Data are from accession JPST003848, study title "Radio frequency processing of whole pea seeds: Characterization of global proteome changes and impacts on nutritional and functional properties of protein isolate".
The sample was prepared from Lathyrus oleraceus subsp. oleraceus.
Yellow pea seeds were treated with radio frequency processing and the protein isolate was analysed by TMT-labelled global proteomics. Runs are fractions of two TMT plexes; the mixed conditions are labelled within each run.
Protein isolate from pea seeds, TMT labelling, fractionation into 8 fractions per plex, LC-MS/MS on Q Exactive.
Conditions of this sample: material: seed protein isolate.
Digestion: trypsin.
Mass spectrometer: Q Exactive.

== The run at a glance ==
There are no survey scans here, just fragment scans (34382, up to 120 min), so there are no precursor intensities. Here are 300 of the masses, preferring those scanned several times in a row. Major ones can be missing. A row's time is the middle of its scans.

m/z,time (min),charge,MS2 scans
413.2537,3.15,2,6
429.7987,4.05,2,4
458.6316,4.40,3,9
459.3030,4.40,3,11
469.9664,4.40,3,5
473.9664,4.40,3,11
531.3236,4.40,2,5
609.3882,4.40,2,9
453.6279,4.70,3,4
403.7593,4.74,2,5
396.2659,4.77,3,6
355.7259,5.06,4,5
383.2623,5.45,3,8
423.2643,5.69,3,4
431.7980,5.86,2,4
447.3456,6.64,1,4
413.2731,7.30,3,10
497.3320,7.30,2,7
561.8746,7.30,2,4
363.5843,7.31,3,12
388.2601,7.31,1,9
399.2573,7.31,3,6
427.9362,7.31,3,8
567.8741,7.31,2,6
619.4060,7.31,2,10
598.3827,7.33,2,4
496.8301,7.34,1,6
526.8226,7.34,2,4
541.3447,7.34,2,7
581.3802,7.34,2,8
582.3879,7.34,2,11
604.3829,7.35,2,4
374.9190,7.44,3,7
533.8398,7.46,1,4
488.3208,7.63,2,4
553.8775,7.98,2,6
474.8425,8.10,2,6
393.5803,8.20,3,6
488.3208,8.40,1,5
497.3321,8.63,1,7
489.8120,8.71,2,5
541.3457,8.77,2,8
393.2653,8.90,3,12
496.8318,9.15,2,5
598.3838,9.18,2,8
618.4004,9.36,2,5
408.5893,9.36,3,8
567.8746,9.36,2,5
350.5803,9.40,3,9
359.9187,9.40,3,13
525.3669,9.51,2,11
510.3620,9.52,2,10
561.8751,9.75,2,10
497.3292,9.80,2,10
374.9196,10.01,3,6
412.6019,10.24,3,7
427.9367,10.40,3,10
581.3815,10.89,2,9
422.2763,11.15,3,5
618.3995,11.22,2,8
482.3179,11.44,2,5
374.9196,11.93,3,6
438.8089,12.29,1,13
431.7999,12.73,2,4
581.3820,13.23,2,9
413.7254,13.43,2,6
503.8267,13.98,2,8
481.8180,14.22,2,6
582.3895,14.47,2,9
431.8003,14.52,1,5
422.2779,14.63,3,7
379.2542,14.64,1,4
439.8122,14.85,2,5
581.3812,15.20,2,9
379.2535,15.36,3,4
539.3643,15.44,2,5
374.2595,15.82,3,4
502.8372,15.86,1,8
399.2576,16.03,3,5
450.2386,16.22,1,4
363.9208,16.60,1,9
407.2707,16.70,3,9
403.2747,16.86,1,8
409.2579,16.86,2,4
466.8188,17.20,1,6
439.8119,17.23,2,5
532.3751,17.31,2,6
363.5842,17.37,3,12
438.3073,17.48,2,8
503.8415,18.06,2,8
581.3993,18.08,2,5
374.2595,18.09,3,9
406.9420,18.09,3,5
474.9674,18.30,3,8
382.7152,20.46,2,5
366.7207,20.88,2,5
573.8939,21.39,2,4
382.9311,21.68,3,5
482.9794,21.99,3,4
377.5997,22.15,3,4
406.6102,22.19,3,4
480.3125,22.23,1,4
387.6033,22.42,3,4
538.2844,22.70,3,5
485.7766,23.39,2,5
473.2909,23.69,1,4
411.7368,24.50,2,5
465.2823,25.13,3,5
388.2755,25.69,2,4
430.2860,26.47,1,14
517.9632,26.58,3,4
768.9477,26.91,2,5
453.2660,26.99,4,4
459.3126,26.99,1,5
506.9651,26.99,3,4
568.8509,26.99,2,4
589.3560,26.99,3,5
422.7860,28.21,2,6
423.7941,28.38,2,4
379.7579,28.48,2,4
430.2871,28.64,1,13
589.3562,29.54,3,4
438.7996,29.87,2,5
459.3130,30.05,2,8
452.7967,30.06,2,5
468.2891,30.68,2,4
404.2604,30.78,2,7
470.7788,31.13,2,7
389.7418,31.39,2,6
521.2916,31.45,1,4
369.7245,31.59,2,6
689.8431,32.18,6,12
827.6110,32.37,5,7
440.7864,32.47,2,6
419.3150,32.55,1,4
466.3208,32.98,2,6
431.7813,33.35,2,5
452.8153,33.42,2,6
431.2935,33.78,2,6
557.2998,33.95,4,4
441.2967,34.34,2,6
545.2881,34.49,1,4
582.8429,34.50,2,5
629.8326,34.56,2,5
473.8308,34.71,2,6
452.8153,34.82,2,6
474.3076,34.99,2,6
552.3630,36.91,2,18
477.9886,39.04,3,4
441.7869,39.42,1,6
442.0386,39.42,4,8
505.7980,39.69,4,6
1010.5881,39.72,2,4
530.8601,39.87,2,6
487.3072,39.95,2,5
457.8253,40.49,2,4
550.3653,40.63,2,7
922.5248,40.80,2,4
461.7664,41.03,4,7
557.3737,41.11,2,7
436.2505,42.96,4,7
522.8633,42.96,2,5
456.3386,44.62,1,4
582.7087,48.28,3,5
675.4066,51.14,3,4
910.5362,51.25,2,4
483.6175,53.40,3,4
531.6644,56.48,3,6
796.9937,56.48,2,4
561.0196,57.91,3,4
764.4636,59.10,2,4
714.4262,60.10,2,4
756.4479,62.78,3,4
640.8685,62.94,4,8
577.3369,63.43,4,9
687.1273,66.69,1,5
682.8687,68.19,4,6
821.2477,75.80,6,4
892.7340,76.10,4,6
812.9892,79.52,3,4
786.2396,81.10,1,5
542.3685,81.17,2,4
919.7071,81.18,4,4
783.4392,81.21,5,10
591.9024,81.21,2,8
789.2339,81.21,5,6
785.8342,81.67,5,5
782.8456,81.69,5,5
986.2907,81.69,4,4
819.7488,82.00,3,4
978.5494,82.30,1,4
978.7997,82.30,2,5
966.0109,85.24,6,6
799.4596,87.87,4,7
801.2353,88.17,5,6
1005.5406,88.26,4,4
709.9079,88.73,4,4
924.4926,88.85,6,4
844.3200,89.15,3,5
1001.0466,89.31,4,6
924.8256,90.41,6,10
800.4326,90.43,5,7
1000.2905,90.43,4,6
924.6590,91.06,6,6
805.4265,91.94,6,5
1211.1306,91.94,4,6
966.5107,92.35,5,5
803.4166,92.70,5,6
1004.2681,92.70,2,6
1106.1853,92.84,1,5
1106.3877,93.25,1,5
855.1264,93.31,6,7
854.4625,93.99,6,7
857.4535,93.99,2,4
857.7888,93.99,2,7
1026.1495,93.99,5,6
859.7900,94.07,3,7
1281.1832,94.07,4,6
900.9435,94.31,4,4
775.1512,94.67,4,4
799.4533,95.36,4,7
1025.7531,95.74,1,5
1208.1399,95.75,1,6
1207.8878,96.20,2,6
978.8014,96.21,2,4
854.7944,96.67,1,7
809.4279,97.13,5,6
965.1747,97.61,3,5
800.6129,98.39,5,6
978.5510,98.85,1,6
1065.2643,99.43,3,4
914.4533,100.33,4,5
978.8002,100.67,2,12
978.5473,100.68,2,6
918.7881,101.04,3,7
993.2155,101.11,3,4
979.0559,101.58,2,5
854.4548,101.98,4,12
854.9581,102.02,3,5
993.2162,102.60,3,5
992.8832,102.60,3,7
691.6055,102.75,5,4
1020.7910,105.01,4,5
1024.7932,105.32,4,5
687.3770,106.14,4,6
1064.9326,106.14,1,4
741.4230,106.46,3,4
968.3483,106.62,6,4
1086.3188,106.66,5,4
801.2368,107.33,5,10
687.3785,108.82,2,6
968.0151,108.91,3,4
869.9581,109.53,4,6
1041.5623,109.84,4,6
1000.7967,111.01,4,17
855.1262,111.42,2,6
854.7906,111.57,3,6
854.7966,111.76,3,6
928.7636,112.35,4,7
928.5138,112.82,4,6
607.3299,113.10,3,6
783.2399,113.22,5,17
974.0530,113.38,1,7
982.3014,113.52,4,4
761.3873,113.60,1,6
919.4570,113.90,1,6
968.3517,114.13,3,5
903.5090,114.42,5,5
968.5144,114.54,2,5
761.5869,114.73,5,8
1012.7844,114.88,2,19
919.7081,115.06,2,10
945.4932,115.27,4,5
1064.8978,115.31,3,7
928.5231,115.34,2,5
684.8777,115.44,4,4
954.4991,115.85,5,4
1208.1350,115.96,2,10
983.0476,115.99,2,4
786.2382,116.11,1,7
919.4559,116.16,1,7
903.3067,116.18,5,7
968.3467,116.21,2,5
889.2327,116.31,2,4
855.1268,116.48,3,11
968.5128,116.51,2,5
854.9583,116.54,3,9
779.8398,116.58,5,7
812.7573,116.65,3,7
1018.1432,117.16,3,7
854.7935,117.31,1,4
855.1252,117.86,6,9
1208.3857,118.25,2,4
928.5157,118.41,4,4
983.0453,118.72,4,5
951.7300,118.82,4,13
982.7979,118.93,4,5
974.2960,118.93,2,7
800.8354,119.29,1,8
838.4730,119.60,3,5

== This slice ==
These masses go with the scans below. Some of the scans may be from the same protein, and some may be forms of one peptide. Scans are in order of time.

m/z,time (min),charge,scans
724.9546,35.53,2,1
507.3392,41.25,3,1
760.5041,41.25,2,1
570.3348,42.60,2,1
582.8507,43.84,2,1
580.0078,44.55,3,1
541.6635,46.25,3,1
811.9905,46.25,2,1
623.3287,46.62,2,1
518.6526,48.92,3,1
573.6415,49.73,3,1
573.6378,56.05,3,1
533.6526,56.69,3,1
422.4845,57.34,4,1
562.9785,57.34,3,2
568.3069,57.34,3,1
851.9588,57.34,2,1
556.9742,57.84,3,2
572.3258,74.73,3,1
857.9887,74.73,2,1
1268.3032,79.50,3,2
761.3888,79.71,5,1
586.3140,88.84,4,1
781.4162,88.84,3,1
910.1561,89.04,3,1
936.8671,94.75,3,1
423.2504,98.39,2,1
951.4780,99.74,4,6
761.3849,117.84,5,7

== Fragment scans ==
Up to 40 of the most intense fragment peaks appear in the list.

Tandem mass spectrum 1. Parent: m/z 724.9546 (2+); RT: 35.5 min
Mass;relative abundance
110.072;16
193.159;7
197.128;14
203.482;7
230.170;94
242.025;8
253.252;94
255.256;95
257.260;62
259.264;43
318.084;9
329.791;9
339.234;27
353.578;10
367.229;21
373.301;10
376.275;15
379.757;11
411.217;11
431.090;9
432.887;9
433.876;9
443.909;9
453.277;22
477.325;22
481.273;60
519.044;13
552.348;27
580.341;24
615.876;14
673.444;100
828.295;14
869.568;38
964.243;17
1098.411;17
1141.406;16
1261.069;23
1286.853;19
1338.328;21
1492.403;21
Annotated peaks: 110.072 -> H immonium; 230.170 -> tag ion; 339.234 -> a1+; 367.229 -> b1+; 376.275 -> y1+; 453.277 -> a2+; 477.325 -> y2+; 481.273 -> b2+; 552.348 -> a3+; 580.341 -> b3+; 673.444 -> y4+; 869.568 -> y6+
Likeliest peptide: (tmt)-HNVPVPVTK(tmt)
Match confidence: near certain, 99%
Lower-ranked matches: none close
Protein: argininosuccinate synthase (KIW84_054050, A0A9D4WWL8)

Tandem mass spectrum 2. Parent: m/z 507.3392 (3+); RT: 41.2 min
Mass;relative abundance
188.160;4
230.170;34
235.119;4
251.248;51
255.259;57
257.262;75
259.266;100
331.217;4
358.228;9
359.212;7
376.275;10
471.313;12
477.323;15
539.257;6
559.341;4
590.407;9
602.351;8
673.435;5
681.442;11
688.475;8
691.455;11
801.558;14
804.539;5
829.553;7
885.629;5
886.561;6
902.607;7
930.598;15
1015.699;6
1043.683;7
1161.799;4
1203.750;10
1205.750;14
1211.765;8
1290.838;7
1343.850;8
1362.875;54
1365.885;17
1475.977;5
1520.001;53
Annotated peaks: 230.170 -> tag ion; 331.217 -> a1+; 359.212 -> b1+; 376.275 -> y1+; 477.323 -> y2+; 590.407 -> y3+; 688.475 -> a2+; 691.455 -> y4+; 801.558 -> a3+; 804.539 -> y5+; 829.553 -> b3+; 902.607 -> a4+; 930.598 -> b4+; 1043.683 -> b5+; 1161.799 -> y6+; 1520.001 -> precursor+
Likeliest peptide: (tmt)-EK(tmt)LTLTK(tmt)
Match confidence: near certain, 98%
Lower-ranked matches: none close
Protein: Lectin (LECA, P02867)

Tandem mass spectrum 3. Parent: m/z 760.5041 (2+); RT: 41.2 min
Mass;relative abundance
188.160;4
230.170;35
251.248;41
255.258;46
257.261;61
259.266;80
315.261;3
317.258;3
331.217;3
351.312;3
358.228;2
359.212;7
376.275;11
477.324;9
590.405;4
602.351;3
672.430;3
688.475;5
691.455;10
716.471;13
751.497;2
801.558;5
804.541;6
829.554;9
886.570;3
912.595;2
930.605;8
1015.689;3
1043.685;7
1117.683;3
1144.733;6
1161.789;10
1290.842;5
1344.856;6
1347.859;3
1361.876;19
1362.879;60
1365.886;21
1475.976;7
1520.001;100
Same neutral mass as scan 2, at another charge and at about the same time. Recurring here: scan 2's b4+, b5+, y1+, y2+, y3+, y4+, y5+ and y6+.
Annotated peaks: 230.170 -> tag ion; 331.217 -> a1+; 359.212 -> b1+; 376.275 -> y1+; 477.324 -> y2+; 590.405 -> y3+; 688.475 -> a2+; 691.455 -> y4+; 716.471 -> b2+; 751.497 -> precursor-H2O++; 801.558 -> a3+; 804.541 -> y5+; 829.554 -> b3+; 912.595 -> b4-H2O+; 930.605 -> b4+; 1015.689 -> a5+; 1043.685 -> b5+; 1144.733 -> b6+; 1161.789 -> y6+; 1520.001 -> precursor+
Likeliest peptide: (tmt)-EK(tmt)LTLTK(tmt)
Match confidence: near certain, 98%
Lower-ranked matches: none close
Protein: Lectin (LECA, P02867)

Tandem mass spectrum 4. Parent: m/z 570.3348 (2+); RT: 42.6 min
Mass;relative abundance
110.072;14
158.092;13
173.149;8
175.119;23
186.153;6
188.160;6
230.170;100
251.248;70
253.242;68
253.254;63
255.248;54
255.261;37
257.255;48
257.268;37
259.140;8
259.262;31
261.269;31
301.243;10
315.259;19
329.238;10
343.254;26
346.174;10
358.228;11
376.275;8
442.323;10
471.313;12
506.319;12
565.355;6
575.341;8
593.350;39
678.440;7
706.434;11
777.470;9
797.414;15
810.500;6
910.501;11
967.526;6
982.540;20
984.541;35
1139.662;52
Annotated peaks: 158.092 -> y1-NH3+; 175.119 -> y1+; 230.170 -> tag ion; 259.140 -> y2-NH3+; 315.259 -> a1+; 343.254 -> b1+; 346.174 -> y3-NH3+; 506.319 -> b2+; 565.355 -> a3+; 575.341 -> b3-H2O+; 593.350 -> b3+; 678.440 -> a4+; 706.434 -> b4+; 777.470 -> b5+; 797.414 -> y7+; 1139.662 -> precursor+
Likeliest peptide: (tmt)-LYSIASTR
Match confidence: near certain, 99%
Lower-ranked matches: none close
Protein: Ferredoxin--NADP reductase, root isozyme, chloroplastic (Q41014)

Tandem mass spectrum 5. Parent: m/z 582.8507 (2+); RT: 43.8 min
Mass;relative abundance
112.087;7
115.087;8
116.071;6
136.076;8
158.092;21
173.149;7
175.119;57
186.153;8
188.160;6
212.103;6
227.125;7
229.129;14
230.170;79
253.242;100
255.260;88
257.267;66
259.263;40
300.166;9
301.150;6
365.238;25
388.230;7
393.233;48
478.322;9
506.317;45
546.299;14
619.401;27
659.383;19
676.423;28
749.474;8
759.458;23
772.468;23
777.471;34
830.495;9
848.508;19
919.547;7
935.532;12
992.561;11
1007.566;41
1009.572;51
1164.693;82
Annotated peaks: 112.087 -> R-NH3 immonium; 136.076 -> Y immonium; 158.092 -> y1-NH3+; 175.119 -> y1+; 229.129 -> y2-NH3+; 230.170 -> tag ion; 300.166 -> y3-NH3+; 301.150 -> internal GTAA; 365.238 -> a1+; 388.230 -> y4+; 393.233 -> b1+; 478.322 -> a2+; 506.317 -> b2+; 546.299 -> y6+; 619.401 -> b3+; 659.383 -> y7+; 676.423 -> b4+; 749.474 -> a5+; 759.458 -> b5-H2O+; 772.468 -> y8+; 777.471 -> b5+; 830.495 -> b6-H2O+; 848.508 -> b6+; 919.547 -> b7+; 1164.693 -> precursor+
Likeliest peptide: (tmt)-YLLGTAAAR
Match confidence: near certain, 99%
Lower-ranked matches: none close
Protein: argininosuccinate synthase (KIW84_054050, A0A9D4WWL8)

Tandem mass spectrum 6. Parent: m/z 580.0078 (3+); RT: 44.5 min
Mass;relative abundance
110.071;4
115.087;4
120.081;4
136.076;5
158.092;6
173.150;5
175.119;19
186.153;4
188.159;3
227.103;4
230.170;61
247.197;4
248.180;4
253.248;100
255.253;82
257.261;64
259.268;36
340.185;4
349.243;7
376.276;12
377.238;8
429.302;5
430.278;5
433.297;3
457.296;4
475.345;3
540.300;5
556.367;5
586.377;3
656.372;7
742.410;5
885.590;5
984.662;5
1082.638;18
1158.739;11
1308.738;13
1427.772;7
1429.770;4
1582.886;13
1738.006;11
Annotated peaks: 120.081 -> F immonium; 136.076 -> Y immonium; 158.092 -> y1-NH3+; 175.119 -> y1+; 230.170 -> tag ion; 349.243 -> a1+; 377.238 -> b1+; 430.278 -> y4+; 540.300 -> b2+; 656.372 -> y6+; 1082.638 -> b5+; 1308.738 -> b7+; 1738.006 -> precursor+
Likeliest peptide: (tmt)-FYANK(tmt)PELAAR
Match confidence: near certain, 99%
Lower-ranked matches: none close
Protein: Trafficking protein particle complex subunit 6B (KIW84_030429, A0A9D4XSI9)

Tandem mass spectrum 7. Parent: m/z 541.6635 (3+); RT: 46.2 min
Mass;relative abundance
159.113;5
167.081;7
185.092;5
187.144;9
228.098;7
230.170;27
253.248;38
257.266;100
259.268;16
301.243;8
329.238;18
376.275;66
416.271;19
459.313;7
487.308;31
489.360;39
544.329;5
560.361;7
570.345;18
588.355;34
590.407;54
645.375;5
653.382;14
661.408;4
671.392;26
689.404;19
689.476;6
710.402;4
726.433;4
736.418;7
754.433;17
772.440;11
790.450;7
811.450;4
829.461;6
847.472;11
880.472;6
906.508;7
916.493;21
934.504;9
Annotated peaks: 230.170 -> tag ion; 301.243 -> a1+; 329.238 -> b1+; 376.275 -> y1+; 416.271 -> b2+; 459.313 -> a3+; 487.308 -> b3+; 489.360 -> y2+; 560.361 -> a4+; 570.345 -> b4-H2O+; 588.355 -> b4+; 590.407 -> y3+; 661.408 -> a5+; 671.392 -> b5-H2O+; 689.404 -> b5+; 689.476 -> y4+; 772.440 -> b6-H2O+; 790.450 -> b6+; 829.461 -> b7-H2O+; 847.472 -> b7+; 906.508 -> a8+; 916.493 -> b8-H2O+; 934.504 -> b8+
Likeliest peptide: (tmt)-VSATTTGSVTLK(tmt)
Match confidence: near certain, 99%
Lower-ranked matches: none close
Protein: argininosuccinate synthase (KIW84_054050, A0A9D4WWL8)

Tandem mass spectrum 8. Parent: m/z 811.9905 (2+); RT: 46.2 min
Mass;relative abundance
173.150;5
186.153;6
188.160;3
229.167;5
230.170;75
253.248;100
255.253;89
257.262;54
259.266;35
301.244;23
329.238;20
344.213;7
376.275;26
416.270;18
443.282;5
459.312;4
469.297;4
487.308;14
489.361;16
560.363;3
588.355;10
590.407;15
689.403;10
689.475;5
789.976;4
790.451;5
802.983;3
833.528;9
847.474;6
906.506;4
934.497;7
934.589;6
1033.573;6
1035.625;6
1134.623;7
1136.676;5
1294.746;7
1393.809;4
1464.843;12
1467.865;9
Same neutral mass as scan 7, in a different charge state and at about the same time. The peaks in common include scan 7's b5+, b6+, b7+, b8+, y1+, y2+, y3+ and y4+.
Annotated peaks: 230.170 -> tag ion; 301.244 -> a1+; 329.238 -> b1+; 376.275 -> y1+; 416.270 -> b2+; 459.312 -> a3+; 469.297 -> b3-H2O+; 487.308 -> b3+; 489.361 -> y2+; 560.363 -> a4+; 588.355 -> b4+; 590.407 -> y3+; 689.403 -> b5+; 689.475 -> y4+; 790.451 -> b6+; 802.983 -> precursor-H2O++; 833.528 -> y6+; 847.474 -> b7+; 906.506 -> a8+; 934.497 -> b8+; 1033.573 -> b9+; 1035.625 -> y8+; 1134.623 -> b10+; 1136.676 -> y9+; 1294.746 -> y11+
Likeliest peptide: (tmt)-VSATTTGSVTLK(tmt)
Match confidence: near certain, 99%
Lower-ranked matches: none close
Protein: argininosuccinate synthase (KIW84_054050, A0A9D4WWL8)

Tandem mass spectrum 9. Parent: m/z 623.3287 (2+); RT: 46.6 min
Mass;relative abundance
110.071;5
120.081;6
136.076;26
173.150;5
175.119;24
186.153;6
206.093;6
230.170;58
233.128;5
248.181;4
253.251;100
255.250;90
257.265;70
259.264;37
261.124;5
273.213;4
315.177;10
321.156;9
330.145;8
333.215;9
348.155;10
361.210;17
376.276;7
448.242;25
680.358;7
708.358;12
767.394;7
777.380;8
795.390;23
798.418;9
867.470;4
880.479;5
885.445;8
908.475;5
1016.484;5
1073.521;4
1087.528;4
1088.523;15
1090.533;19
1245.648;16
Annotated peaks: 136.076 -> Y immonium; 175.119 -> y1+; 230.170 -> tag ion; 321.156 -> y2-NH3+; 330.145 -> internal SPY-H2O; 333.215 -> a1+; 348.155 -> internal SPY; 361.210 -> b1+; 448.242 -> b2+; 708.358 -> b4+; 767.394 -> a5+; 777.380 -> b5-H2O+; 795.390 -> b5+; 798.418 -> y6+; 880.479 -> a6+; 885.445 -> y7+; 908.475 -> b6+; 1245.648 -> precursor+
Likeliest peptide: (tmt)-MSPYSLYR
Match confidence: near certain, 99%
Lower-ranked matches: none close
Protein: argininosuccinate synthase (KIW84_054050, A0A9D4WWL8)

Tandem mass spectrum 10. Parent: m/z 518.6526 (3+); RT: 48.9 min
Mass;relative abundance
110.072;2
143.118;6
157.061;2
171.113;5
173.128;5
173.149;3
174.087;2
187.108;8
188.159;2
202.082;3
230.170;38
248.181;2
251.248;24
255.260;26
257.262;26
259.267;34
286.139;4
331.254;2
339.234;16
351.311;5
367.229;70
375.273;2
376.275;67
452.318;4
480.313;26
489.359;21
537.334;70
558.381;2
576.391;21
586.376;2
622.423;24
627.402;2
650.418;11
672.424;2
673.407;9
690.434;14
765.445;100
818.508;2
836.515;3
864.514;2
Annotated peaks: 110.072 -> H immonium; 143.118 -> internal IG-CO; 171.113 -> internal IG; 174.087 -> internal NS-CO; 202.082 -> internal NS; 230.170 -> tag ion; 286.139 -> internal GID; 339.234 -> a1+; 367.229 -> b1+; 376.275 -> y1+; 452.318 -> a2+; 480.313 -> b2+; 489.359 -> y2+; 537.334 -> b3+; 558.381 -> y3-H2O+; 576.391 -> y3+; 622.423 -> a4+; 650.418 -> b4+; 672.424 -> y4-H2O+; 673.407 -> y4-NH3+; 690.434 -> y4+; 765.445 -> b5+; 836.515 -> a6+; 864.514 -> b6+
Likeliest peptide: (tmt)-HIGIDVNSIK(tmt)
Match confidence: near certain, 99%
Lower-ranked matches: none close
Protein: Lectin (LECA, P02867)

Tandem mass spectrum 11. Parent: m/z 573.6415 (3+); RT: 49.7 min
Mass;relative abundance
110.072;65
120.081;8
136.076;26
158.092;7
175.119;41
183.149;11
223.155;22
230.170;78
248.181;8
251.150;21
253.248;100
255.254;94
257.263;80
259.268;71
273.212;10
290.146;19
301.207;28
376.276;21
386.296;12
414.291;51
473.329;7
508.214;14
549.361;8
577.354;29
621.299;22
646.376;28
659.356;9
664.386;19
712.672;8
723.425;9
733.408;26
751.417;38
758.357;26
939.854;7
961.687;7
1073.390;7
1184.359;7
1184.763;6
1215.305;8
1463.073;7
Annotated peaks: 110.072 -> H immonium; 136.076 -> Y immonium; 158.092 -> y1-NH3+; 175.119 -> y1+; 223.155 -> internal IH-CO; 230.170 -> tag ion; 251.150 -> internal IH; 273.212 -> a1+; 290.146 -> y2+; 301.207 -> b1+; 386.296 -> a2+; 414.291 -> b2+; 508.214 -> y3+; 549.361 -> a3+; 577.354 -> b3+; 621.299 -> y4+; 646.376 -> b4-H2O+; 664.386 -> b4+; 723.425 -> a5+; 733.408 -> b5-H2O+; 751.417 -> b5+; 758.357 -> y5+
Likeliest peptide: (tmt)-ALYSSPIHIW(diox)DR
Match confidence: very likely, 90%
Lower-ranked matches: none close
Protein: Lectin (LECA, P02867)

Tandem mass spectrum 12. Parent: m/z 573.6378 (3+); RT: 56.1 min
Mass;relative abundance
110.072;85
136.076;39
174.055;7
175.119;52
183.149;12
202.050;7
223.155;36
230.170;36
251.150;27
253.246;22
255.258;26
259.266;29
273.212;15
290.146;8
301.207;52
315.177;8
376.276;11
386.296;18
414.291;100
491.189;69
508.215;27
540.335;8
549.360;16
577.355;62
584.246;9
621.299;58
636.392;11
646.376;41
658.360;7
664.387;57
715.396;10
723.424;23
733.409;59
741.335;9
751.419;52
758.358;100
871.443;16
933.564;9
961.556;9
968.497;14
The same precursor as scan 11, but 6 min later. The peaks in common include scan 11's b3+, b4+, b5+, y1+, y2+, y3+, y4+ and y5+.
Annotated peaks: 110.072 -> H immonium; 136.076 -> Y immonium; 175.119 -> y1+; 223.155 -> internal IH-CO; 230.170 -> tag ion; 251.150 -> internal IH; 273.212 -> a1+; 290.146 -> y2+; 301.207 -> b1+; 386.296 -> a2+; 414.291 -> b2+; 491.189 -> y3-NH3+; 508.215 -> y3+; 549.360 -> a3+; 577.355 -> b3+; 584.246 -> internal HIW(diox)D; 621.299 -> y4+; 636.392 -> a4+; 646.376 -> b4-H2O+; 664.387 -> b4+; 723.424 -> a5+; 733.409 -> b5-H2O+; 741.335 -> y5-NH3+; 751.419 -> b5+; 758.358 -> y5+; 871.443 -> y6+; 933.564 -> a7+; 961.556 -> b7+; 968.497 -> y7+
Likeliest peptide: (tmt)-ALYSSPIHIW(diox)DR
Match confidence: very likely, 90%
Lower-ranked matches: none close
Protein: Lectin (LECA, P02867)

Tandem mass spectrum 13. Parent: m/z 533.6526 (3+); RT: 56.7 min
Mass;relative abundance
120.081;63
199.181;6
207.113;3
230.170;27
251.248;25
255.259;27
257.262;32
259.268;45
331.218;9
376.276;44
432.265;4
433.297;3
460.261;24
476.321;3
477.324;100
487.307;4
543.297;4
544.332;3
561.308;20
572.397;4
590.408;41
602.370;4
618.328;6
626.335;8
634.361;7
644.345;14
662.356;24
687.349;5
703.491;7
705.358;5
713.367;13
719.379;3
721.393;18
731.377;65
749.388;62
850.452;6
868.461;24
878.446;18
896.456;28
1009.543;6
Annotated peaks: 120.081 -> F immonium; 230.170 -> tag ion; 331.218 -> b1+; 376.276 -> y1+; 432.265 -> a2+; 460.261 -> b2+; 477.324 -> y2+; 543.297 -> b3-H2O+; 561.308 -> b3+; 572.397 -> y3-H2O+; 590.408 -> y3+; 634.361 -> a4+; 644.345 -> b4-H2O+; 662.356 -> b4+; 703.491 -> y4+; 721.393 -> a5+; 731.377 -> b5-H2O+; 749.388 -> b5+; 868.461 -> a6+; 878.446 -> b6-H2O+; 896.456 -> b6+; 1009.543 -> b7+
Likeliest peptide: (tmt)-TETTSFLITK(tmt)
Match confidence: near certain, 99%
Lower-ranked matches: none close
Protein: Lectin (LECA, P02867)

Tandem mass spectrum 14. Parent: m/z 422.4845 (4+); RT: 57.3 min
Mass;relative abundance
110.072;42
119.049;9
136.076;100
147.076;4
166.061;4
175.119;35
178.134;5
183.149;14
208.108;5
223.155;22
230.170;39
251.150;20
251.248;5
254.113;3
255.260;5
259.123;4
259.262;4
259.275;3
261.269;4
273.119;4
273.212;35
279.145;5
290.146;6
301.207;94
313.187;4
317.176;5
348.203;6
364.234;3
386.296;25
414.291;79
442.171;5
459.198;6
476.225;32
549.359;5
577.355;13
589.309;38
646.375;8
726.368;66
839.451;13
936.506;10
Against scan 12, this peptide measures about 31.98 Da lighter. Shared peaks include that scan's b1+, b2+, b3+, y1+ and y2+. Moved by the same mass: scan 12's y3+ to 476.225, y4+ to 589.309, y5+ to 726.368, y6+ to 839.451, y7+ to 936.506.
Annotated peaks: 110.072 -> H immonium; 136.076 -> Y immonium; 175.119 -> y1+; 223.155 -> internal IH-CO; 230.170 -> tag ion; 251.150 -> internal IH; 273.119 -> y2-NH3+; 273.212 -> a1+; 290.146 -> y2+; 301.207 -> b1+; 348.203 -> internal PIH; 364.234 -> internal IHI; 386.296 -> a2+; 414.291 -> b2+; 459.198 -> y3-NH3+; 476.225 -> y3+; 549.359 -> a3+; 577.355 -> b3+; 589.309 -> y4+; 646.375 -> b4-H2O+; 726.368 -> y5+; 839.451 -> y6+; 936.506 -> y7+
Likeliest peptide: (tmt)-ALYSSPIHIWDR
Match confidence: near certain, 99%
Lower-ranked matches: none close
Protein: Lectin (LECA, P02867)

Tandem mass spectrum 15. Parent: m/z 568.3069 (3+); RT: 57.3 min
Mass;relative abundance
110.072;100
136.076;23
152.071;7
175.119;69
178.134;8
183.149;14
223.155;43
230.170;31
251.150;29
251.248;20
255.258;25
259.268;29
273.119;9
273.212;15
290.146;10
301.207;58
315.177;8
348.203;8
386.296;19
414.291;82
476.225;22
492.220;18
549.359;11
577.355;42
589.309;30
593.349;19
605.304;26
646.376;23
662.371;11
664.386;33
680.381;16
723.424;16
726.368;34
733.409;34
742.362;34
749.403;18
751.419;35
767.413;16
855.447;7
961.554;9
Annotated peaks: 110.072 -> H immonium; 136.076 -> Y immonium; 175.119 -> y1+; 230.170 -> tag ion; 273.119 -> y2-NH3+; 273.212 -> a1+; 290.146 -> y2+; 301.207 -> b1+; 386.296 -> a2+; 414.291 -> b2+; 476.225 -> y3+; 549.359 -> a3+; 577.355 -> b3+; 589.309 -> y4+; 646.376 -> b4-H2O+; 664.386 -> b4+; 723.424 -> a5+; 733.409 -> b5-H2O+; 742.362 -> y5+; 751.419 -> b5+; 855.447 -> y6+; 961.554 -> b7+
Likeliest peptide: (tmt)-ALYSSPIH(ox)IWDR
Match confidence: toss-up, 40%
Lower-ranked matches: (tmt)-ALYSSPIHIW(ox)DR (long shot, 35%)
Protein: Lectin (LECA, P02867), if the peptide is right

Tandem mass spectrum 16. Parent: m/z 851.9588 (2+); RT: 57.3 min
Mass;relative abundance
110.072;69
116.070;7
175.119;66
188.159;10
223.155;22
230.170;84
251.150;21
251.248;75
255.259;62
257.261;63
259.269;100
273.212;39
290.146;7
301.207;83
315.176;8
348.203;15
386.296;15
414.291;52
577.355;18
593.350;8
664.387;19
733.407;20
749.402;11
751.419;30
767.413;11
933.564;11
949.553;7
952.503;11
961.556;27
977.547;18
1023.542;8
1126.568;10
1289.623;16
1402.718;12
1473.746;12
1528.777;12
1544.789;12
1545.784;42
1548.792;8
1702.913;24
Annotated peaks: 110.072 -> H immonium; 175.119 -> y1+; 230.170 -> tag ion; 273.212 -> a1+; 290.146 -> y2+; 301.207 -> b1+; 386.296 -> a2+; 414.291 -> b2+; 577.355 -> b3+; 664.387 -> b4+; 733.407 -> b5-H2O+; 751.419 -> b5+; 933.564 -> a7+; 952.503 -> y7+; 961.556 -> b7+; 1126.568 -> y9+; 1289.623 -> y10+; 1402.718 -> y11+; 1702.913 -> precursor+
Likeliest peptide: (tmt)-ALYSSPIH(ox)IWDR
Match confidence: long shot, 30%
Lower-ranked matches: (tmt)-ALYSSPIHIW(ox)DR (long shot, 25%); (tmt)-ALYSSP(ox)IHIWDR (long shot, 15%)
Protein: Lectin (LECA, P02867), if the peptide is right

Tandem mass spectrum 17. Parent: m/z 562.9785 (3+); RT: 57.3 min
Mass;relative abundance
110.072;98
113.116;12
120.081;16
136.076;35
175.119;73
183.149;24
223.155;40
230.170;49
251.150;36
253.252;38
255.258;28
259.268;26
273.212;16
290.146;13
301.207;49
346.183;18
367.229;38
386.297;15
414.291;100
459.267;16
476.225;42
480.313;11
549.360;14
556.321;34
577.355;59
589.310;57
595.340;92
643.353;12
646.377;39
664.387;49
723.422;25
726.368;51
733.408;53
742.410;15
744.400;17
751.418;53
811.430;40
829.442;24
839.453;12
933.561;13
Same neutral mass as scan 14, at another charge and at about the same time. Shared peaks include that scan's b2+, b3+, y1+, y2+, y3+, y4+, y5+ and y6+.
Annotated peaks: 110.072 -> H immonium; 136.076 -> Y immonium; 175.119 -> y1+; 223.155 -> internal IH-CO; 230.170 -> tag ion; 251.150 -> internal IH; 273.212 -> a1+; 290.146 -> y2+; 301.207 -> b1+; 386.297 -> a2+; 414.291 -> b2+; 476.225 -> y3+; 549.360 -> a3+; 577.355 -> b3+; 589.310 -> y4+; 646.377 -> b4-H2O+; 664.387 -> b4+; 723.422 -> a5+; 726.368 -> y5+; 733.408 -> b5-H2O+; 751.418 -> b5+; 839.453 -> y6+
Likeliest peptide: (tmt)-ALYSSPIHIWDR
Match confidence: near certain, 99%
Lower-ranked matches: none close
Protein: Lectin (LECA, P02867)

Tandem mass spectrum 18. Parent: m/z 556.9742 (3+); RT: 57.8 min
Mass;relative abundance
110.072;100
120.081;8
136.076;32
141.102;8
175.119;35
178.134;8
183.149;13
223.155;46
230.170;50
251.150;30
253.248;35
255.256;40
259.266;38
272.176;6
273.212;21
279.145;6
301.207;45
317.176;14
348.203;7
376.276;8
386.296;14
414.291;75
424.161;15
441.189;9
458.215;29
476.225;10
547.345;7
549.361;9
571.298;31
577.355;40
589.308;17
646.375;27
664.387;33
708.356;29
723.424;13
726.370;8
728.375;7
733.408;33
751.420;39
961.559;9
Annotated peaks: no assignments
Likeliest peptide: unknown

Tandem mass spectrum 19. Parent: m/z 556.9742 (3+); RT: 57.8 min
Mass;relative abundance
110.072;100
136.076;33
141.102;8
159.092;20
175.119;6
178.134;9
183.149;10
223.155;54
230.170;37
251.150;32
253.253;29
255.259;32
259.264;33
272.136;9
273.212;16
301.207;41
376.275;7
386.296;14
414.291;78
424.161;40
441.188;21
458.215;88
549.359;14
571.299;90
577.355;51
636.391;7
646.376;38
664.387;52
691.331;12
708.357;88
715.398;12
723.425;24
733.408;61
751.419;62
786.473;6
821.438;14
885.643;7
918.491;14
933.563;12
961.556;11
Compared with scan 14, this peptide measures about 18.01 Da lighter. The peaks in common include that scan's b1+, b2+, b3+ and y1+. Shifted by that mass: that scan's y2+ to 272.136, y3+ to 458.215, y4+ to 571.299, y5+ to 708.357, y6+ to 821.438.
Annotated peaks: 110.072 -> H immonium; 136.076 -> Y immonium; 159.092 -> W immonium; 175.119 -> y1+; 223.155 -> internal IH-CO; 230.170 -> tag ion; 251.150 -> internal IH; 272.136 -> y2+; 273.212 -> a1+; 301.207 -> b1+; 386.296 -> a2+; 414.291 -> b2+; 441.188 -> y3-NH3+; 458.215 -> y3+; 549.359 -> a3+; 571.299 -> y4+; 577.355 -> b3+; 636.391 -> a4+; 646.376 -> b4-H2O+; 664.387 -> b4+; 691.331 -> y5-NH3+; 708.357 -> y5+; 723.425 -> a5+; 733.408 -> b5-H2O+; 751.419 -> b5+; 821.438 -> y6+; 918.491 -> y7+; 933.563 -> a7+; 961.556 -> b7+
Likeliest peptide: (tmt)-ALYSSPIHIWD(-h2o)R
Match confidence: very likely, 90%
Lower-ranked matches: none close
Protein: Lectin (LECA, P02867)

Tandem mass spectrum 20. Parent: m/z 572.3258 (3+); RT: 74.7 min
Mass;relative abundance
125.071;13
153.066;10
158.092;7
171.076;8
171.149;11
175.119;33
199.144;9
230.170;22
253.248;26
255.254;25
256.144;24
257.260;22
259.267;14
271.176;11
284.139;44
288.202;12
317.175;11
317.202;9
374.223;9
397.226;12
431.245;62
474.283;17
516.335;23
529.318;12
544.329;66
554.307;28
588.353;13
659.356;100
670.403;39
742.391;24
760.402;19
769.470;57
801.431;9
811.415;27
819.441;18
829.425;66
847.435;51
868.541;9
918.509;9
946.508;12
Annotated peaks: 158.092 -> y1-NH3+; 171.149 -> internal VV-CO; 175.119 -> y1+; 199.144 -> internal VV; 230.170 -> tag ion; 256.144 -> internal PW-CO; 271.176 -> y2-NH3+; 284.139 -> internal PW; 288.202 -> y2+; 317.202 -> b1+; 374.223 -> b2+; 397.226 -> internal PWL; 431.245 -> b3+; 474.283 -> y3+; 516.335 -> a4+; 544.329 -> b4+; 554.307 -> y4-NH3+; 659.356 -> b5+; 670.403 -> y5+; 742.391 -> b6-H2O+; 760.402 -> b6+; 769.470 -> y6+; 819.441 -> a7+; 829.425 -> b7-H2O+; 847.435 -> b7+; 868.541 -> y7+; 918.509 -> a8+; 946.508 -> b8+
Likeliest peptide: (tmt)-SGGLDTSVVVPWLR
Match confidence: near certain, 99%
Lower-ranked matches: none close
Protein: argininosuccinate synthase (KIW84_054050, A0A9D4WWL8)

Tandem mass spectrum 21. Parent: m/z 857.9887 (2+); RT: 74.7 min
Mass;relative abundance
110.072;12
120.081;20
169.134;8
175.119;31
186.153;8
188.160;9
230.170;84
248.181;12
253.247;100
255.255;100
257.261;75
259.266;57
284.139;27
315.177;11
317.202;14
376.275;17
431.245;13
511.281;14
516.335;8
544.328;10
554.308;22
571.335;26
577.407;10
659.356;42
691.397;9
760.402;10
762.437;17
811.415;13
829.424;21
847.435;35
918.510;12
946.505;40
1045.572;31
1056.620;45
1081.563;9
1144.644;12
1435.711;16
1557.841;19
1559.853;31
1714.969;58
The same neutral mass as scan 20, at another charge and at about the same time. Shared peaks include scan 20's b1+, b3+, b4+, b5+, b6+, b7+, b8+ and y1+.
Annotated peaks: 175.119 -> y1+; 230.170 -> tag ion; 317.202 -> b1+; 431.245 -> b3+; 516.335 -> a4+; 544.328 -> b4+; 554.308 -> y4-NH3+; 571.335 -> y4+; 659.356 -> b5+; 760.402 -> b6+; 829.424 -> b7-H2O+; 847.435 -> b7+; 918.510 -> a8+; 946.505 -> b8+; 1045.572 -> b9+; 1056.620 -> y9+; 1144.644 -> b10+; 1714.969 -> precursor+
Likeliest peptide: (tmt)-SGGLDTSVVVPWLR
Match confidence: near certain, 99%
Lower-ranked matches: none close
Protein: argininosuccinate synthase (KIW84_054050, A0A9D4WWL8)

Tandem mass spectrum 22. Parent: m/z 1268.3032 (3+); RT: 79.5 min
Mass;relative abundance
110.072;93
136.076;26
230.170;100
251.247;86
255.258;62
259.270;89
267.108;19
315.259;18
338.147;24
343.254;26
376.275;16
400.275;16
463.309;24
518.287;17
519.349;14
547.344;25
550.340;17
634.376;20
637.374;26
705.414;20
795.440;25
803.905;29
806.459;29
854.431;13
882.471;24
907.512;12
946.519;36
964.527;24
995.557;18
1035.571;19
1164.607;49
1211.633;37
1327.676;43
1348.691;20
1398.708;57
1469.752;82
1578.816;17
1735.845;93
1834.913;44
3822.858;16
Annotated peaks: 110.072 -> H immonium; 136.076 -> Y immonium; 230.170 -> tag ion; 267.108 -> internal HE; 315.259 -> a1+; 338.147 -> internal AHE; 343.254 -> b1+; 376.275 -> y1+; 400.275 -> b2+; 463.309 -> y2+; 519.349 -> a3+; 547.344 -> b3+; 550.340 -> y3+; 634.376 -> b4+; 637.374 -> y4+; 705.414 -> b5+; 795.440 -> y6+; 803.905 -> b14++; 806.459 -> b6+; 882.471 -> y7+; 907.512 -> b7+; 946.519 -> b8-H2O+; 964.527 -> b8+; 995.557 -> y8+; 1035.571 -> b9+; 1164.607 -> b10+; 1211.633 -> y10+; 1327.676 -> b11+; 1348.691 -> y11+; 1398.708 -> b12+; 1469.752 -> b13+; 1735.845 -> b15+; 1834.913 -> b16+
Likeliest peptide: (tmt)-IGFSATTGAEYAAHEVLSWSFHSELSGTSSSK(tmt)
Match confidence: near certain, 99%
Lower-ranked matches: none close
Protein: Lectin (LECA, P02867)

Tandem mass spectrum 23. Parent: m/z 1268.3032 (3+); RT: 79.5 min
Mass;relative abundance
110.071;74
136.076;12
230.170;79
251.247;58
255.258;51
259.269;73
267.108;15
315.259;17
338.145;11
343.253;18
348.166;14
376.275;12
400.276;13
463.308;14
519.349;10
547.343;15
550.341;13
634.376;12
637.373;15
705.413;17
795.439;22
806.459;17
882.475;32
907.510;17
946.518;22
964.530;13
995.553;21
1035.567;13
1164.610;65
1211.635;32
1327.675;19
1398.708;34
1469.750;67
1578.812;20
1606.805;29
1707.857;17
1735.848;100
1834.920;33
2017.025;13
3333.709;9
Same precursor as scan 22 and at about the same time. Shared peaks include that scan's y1+, y2+, y3+, y4+, y6+, y7+, y8+ and y10+.
Annotated peaks: 110.071 -> H immonium; 136.076 -> Y immonium; 230.170 -> tag ion; 267.108 -> internal HE; 315.259 -> a1+; 338.145 -> internal AHE; 343.253 -> b1+; 376.275 -> y1+; 400.276 -> b2+; 463.308 -> y2+; 519.349 -> a3+; 547.343 -> b3+; 550.341 -> y3+; 634.376 -> b4+; 637.373 -> y4+; 705.413 -> b5+; 795.439 -> y6+; 806.459 -> b6+; 882.475 -> y7+; 907.510 -> b7+; 946.518 -> b8-H2O+; 964.530 -> b8+; 995.553 -> y8+; 1035.567 -> b9+; 1164.610 -> b10+; 1211.635 -> y10+; 1327.675 -> b11+; 1398.708 -> b12+; 1469.750 -> b13+; 1578.812 -> a14+; 1606.805 -> b14+; 1707.857 -> a15+; 1735.848 -> b15+; 1834.920 -> b16+; 2017.025 -> b18-H2O+
Likeliest peptide: (tmt)-IGFSATTGAEYAAHEVLSWSFHSELSGTSSSK(tmt)
Match confidence: near certain, 99%
Lower-ranked matches: none close
Protein: Lectin (LECA, P02867)

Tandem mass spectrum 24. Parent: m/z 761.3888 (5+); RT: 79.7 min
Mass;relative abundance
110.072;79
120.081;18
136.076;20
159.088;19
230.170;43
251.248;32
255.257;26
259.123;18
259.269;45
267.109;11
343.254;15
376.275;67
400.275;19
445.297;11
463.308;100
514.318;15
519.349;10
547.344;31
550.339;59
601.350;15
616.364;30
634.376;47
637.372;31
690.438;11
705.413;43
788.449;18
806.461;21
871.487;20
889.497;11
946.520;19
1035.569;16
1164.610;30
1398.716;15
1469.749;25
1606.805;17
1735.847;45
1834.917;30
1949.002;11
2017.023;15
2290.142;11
The same neutral mass as scan 22, at another charge and at about the same time. Shared peaks include scan 22's b12+, b13+, b15+, b16+, y1+, y2+, y3+ and y4+.
Annotated peaks: 110.072 -> H immonium; 120.081 -> F immonium; 136.076 -> Y immonium; 230.170 -> tag ion; 267.109 -> internal HE; 343.254 -> b1+; 376.275 -> y1+; 400.275 -> b2+; 445.297 -> y2-H2O+; 463.308 -> y2+; 519.349 -> a3+; 547.344 -> b3+; 550.339 -> y3+; 616.364 -> b4-H2O+; 634.376 -> b4+; 637.372 -> y4+; 705.413 -> b5+; 788.449 -> b6-H2O+; 806.461 -> b6+; 889.497 -> b7-H2O+; 946.520 -> b8-H2O+; 1035.569 -> b9+; 1164.610 -> b10+; 1398.716 -> b12+; 1469.749 -> b13+; 1606.805 -> b14+; 1735.847 -> b15+; 1834.917 -> b16+; 2017.023 -> b18-H2O+; 2290.142 -> b20-H2O+
Likeliest peptide: (tmt)-IGFSATTGAEYAAHEVLSWSFHSELSGTSSSK(tmt)
Match confidence: near certain, 99%
Lower-ranked matches: none close
Protein: Lectin (LECA, P02867)

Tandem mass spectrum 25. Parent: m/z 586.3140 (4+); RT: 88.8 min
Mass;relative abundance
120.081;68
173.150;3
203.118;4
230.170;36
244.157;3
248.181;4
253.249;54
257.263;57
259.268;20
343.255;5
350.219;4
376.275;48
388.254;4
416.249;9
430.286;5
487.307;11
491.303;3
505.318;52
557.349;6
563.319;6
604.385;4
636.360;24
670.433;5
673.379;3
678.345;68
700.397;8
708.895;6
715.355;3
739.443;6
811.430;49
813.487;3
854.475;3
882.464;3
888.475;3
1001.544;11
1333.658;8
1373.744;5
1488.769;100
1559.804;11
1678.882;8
Annotated peaks: 120.081 -> F immonium; 230.170 -> tag ion; 244.157 -> y2-H2O++; 376.275 -> y1+; 388.254 -> a1+; 416.249 -> b1+; 487.307 -> y2-H2O+; 505.318 -> y2+; 563.319 -> b2+; 636.360 -> y3+; 678.345 -> b3+; 888.475 -> b5+; 1373.744 -> b9+; 1488.769 -> b10+; 1559.804 -> b11+
Likeliest peptide: (tmt)-WFDPLRESLDAFMEK(tmt)
Match confidence: near certain, 99%
Lower-ranked matches: none close
Protein: argininosuccinate synthase (KIW84_054050, A0A9D4WWL8)

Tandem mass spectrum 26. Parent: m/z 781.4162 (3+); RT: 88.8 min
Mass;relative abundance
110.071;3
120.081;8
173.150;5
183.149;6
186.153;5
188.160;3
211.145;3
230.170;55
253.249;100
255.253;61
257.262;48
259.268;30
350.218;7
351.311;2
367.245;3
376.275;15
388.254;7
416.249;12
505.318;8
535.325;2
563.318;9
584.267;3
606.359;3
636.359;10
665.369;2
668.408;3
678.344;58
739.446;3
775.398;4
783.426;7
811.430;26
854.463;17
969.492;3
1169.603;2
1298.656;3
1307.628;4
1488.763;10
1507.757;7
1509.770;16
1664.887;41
The same neutral mass as scan 25, at another charge and at about the same time. Shared peaks include that scan's b1+, b2+, b3+, b10+, y1+, y2+ and y3+.
Annotated peaks: 120.081 -> F immonium; 230.170 -> tag ion; 367.245 -> internal PLR; 376.275 -> y1+; 388.254 -> a1+; 416.249 -> b1+; 505.318 -> y2+; 535.325 -> a2+; 563.318 -> b2+; 636.359 -> y3+; 678.344 -> b3+; 775.398 -> b4+; 783.426 -> y4+; 854.463 -> y5+; 969.492 -> y6+; 1169.603 -> y8+; 1298.656 -> y9+; 1488.763 -> b10+; 1664.887 -> y12+
Likeliest peptide: (tmt)-WFDPLRESLDAFMEK(tmt)
Match confidence: near certain, 99%
Lower-ranked matches: none close
Protein: argininosuccinate synthase (KIW84_054050, A0A9D4WWL8)

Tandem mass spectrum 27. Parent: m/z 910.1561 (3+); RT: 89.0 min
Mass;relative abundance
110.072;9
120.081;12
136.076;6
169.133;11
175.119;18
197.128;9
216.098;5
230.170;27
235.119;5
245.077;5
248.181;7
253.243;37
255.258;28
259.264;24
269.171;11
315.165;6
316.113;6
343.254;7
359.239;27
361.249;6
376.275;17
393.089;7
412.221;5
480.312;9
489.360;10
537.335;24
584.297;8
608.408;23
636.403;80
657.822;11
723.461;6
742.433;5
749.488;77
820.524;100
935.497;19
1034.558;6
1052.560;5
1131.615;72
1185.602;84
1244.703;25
Annotated peaks: 110.072 -> H immonium; 120.081 -> F immonium; 169.133 -> internal PV-CO; 175.119 -> y1+; 197.128 -> internal PV; 216.098 -> internal SQ; 230.170 -> tag ion; 245.077 -> internal DE; 269.171 -> b3++; 315.165 -> internal VSQ; 316.113 -> internal DEA; 343.254 -> b1+; 359.239 -> y3+; 412.221 -> internal PVSQ; 480.312 -> b2+; 537.335 -> b3+; 584.297 -> b9-H2O++; 608.408 -> a4+; 636.403 -> b4+; 657.822 -> b10++; 749.488 -> b5+; 820.524 -> b6+; 935.497 -> y8+; 1034.558 -> y9+; 1052.560 -> b8-H2O+; 1131.615 -> y10+; 1185.602 -> b9+; 1244.703 -> y11+
Likeliest peptide: [+229.1629]-IHGVLAC[+45.9877]TDEAVLPVSQVFDAIR
Match confidence: very likely, 90%
Lower-ranked matches: none close
Protein: Anamorsin homolog (KIW84_073998, A0A9D4ZWA8)

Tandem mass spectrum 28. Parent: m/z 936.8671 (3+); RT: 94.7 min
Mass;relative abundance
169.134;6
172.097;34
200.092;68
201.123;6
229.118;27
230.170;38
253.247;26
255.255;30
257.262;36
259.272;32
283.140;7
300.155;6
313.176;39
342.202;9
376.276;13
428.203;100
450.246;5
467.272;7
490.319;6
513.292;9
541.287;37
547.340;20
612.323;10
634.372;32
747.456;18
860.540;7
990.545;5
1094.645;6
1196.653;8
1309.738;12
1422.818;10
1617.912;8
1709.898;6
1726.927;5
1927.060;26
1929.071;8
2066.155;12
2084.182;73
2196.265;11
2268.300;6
Annotated peaks: no assignments
Likeliest peptide: unknown

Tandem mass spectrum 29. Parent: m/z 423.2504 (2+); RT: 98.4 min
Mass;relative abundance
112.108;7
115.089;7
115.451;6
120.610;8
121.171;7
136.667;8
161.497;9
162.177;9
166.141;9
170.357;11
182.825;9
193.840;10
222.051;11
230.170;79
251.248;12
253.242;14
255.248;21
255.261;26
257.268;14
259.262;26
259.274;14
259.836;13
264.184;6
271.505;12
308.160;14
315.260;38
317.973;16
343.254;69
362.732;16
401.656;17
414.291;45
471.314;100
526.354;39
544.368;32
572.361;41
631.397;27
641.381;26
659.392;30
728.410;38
Annotated peaks: no assignments
Likeliest peptide: no confident match

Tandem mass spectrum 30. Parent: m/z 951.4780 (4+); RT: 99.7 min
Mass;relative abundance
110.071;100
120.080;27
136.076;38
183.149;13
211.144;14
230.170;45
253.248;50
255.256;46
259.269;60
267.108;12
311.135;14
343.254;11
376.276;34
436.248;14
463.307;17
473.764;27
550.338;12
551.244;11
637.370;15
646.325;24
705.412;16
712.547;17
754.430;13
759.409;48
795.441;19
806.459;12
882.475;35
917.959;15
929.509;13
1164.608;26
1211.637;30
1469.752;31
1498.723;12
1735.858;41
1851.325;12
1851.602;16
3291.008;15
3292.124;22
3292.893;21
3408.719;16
The same neutral mass as scan 22, in a different charge state, but 20 min later. Shared peaks include that scan's b15+, y1+, y2+, y3+, y4+, y6+, y7+ and y10+.
Annotated peaks: 110.071 -> H immonium; 120.080 -> F immonium; 136.076 -> Y immonium; 230.170 -> tag ion; 267.108 -> internal HE; 343.254 -> b1+; 376.276 -> y1+; 463.307 -> y2+; 550.338 -> y3+; 637.370 -> y4+; 705.412 -> b5+; 795.441 -> y6+; 806.459 -> b6+; 882.475 -> y7+; 917.959 -> b16++; 1164.608 -> b10+; 1211.637 -> y10+; 1469.752 -> b13+; 1735.858 -> b15+
Likeliest peptide: (tmt)-IGFSATTGAEYAAHEVLSWSFHSELSGTSSSK(tmt)
Match confidence: very likely, 90%
Lower-ranked matches: none close
Protein: Lectin (LECA, P02867)

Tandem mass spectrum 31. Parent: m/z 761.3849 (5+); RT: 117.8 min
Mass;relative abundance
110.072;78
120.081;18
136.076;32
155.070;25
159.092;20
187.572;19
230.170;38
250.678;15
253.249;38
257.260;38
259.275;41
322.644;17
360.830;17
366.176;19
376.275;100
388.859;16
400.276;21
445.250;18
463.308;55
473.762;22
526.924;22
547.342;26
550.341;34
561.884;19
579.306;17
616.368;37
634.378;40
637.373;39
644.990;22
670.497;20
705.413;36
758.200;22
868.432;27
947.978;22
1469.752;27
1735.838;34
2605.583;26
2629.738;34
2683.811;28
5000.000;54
Same neutral mass as scan 22, at another charge, but 38 min later. Shared peaks include scan 22's b4+, b5+, b13+, b15+, y1+, y2+, y3+ and y4+.
Annotated peaks: 110.072 -> H immonium; 120.081 -> F immonium; 136.076 -> Y immonium; 159.092 -> W immonium; 230.170 -> tag ion; 366.176 -> internal HEV; 376.275 -> y1+; 400.276 -> b2+; 463.308 -> y2+; 547.342 -> b3+; 550.341 -> y3+; 616.368 -> b4-H2O+; 634.378 -> b4+; 637.373 -> y4+; 705.413 -> b5+; 868.432 -> b15++; 1469.752 -> b13+; 1735.838 -> b15+
Likeliest peptide: (tmt)-IGFSATTGAEYAAHEVLSWSFHSELSGTSSSK(tmt)
Match confidence: very likely, 90%
Lower-ranked matches: none close
Protein: Lectin (LECA, P02867)

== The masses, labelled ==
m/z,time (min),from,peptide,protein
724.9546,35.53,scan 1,(tmt)-HNVPVPVTK(tmt),argininosuccinate synthase (A0A9D4WWL8)
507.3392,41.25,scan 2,(tmt)-EK(tmt)LTLTK(tmt),LECA
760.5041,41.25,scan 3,(tmt)-EK(tmt)LTLTK(tmt),LECA
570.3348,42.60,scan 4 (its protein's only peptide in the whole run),(tmt)-LYSIASTR,"Ferredoxin--NADP reductase, root isozyme, chloroplastic (Q41014) (rests on one peptide)"
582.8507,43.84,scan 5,(tmt)-YLLGTAAAR,argininosuccinate synthase (A0A9D4WWL8)
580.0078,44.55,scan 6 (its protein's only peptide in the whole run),(tmt)-FYANK(tmt)PELAAR,Trafficking protein particle complex subunit 6B (A0A9D4XSI9) (rests on one peptide)
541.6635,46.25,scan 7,(tmt)-VSATTTGSVTLK(tmt),argininosuccinate synthase (A0A9D4WWL8)
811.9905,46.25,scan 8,(tmt)-VSATTTGSVTLK(tmt),argininosuccinate synthase (A0A9D4WWL8)
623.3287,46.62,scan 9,(tmt)-MSPYSLYR,argininosuccinate synthase (A0A9D4WWL8)
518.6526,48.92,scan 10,(tmt)-HIGIDVNSIK(tmt),LECA
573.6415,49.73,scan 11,(tmt)-ALYSSPIHIW(diox)DR,LECA
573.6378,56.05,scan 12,(tmt)-ALYSSPIHIW(diox)DR,LECA
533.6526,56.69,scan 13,(tmt)-TETTSFLITK(tmt),LECA
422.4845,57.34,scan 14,(tmt)-ALYSSPIHIWDR,LECA
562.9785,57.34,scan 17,(tmt)-ALYSSPIHIWDR,LECA
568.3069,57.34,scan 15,(tmt)-ALYSSPIH(ox)IWDR (only a guess),"LECA, if the peptide is right"
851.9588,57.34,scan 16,(tmt)-ALYSSPIH(ox)IWDR (only a guess),"LECA, if the peptide is right"
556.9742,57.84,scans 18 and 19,(tmt)-ALYSSPIHIWD(-h2o)R,LECA
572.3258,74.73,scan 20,(tmt)-SGGLDTSVVVPWLR,argininosuccinate synthase (A0A9D4WWL8)
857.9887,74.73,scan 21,(tmt)-SGGLDTSVVVPWLR,argininosuccinate synthase (A0A9D4WWL8)
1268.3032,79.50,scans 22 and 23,(tmt)-IGFSATTGAEYAAHEVLSWSFHSELSGTSSSK(tmt),LECA
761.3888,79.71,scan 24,(tmt)-IGFSATTGAEYAAHEVLSWSFHSELSGTSSSK(tmt),LECA
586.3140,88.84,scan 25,(tmt)-WFDPLRESLDAFMEK(tmt),argininosuccinate synthase (A0A9D4WWL8)
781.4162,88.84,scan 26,(tmt)-WFDPLRESLDAFMEK(tmt),argininosuccinate synthase (A0A9D4WWL8)
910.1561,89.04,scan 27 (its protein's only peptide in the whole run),[+229.1629]-IHGVLAC[+45.9877]TDEAVLPVSQVFDAIR,Anamorsin homolog (A0A9D4ZWA8) (rests on one peptide)
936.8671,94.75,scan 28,unassigned,-
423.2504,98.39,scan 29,unassigned,-
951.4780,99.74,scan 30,(tmt)-IGFSATTGAEYAAHEVLSWSFHSELSGTSSSK(tmt),LECA
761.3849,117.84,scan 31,(tmt)-IGFSATTGAEYAAHEVLSWSFHSELSGTSSSK(tmt),LECA

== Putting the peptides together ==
- Scans 1, 5, 7, 8, 9, 20, 21, 25 and 26: 6 peptides of argininosuccinate synthase (KIW84_054050, A0A9D4WWL8). These scans cover residues 90-103, 167-175, 243-251, 397-423 and 435-442 of its 480 residues.
- Scans 2, 3, 10, 11, 12, 13, 14, 17, 19, 22, 23, 24, 30 and 31: 5 peptides of Lectin (LECA, P02867). These scans cover residues 31-40, 59-65, 74-85, 166-175 and 239-270 of its 275 residues. Scans 15 and 16 may belong here too.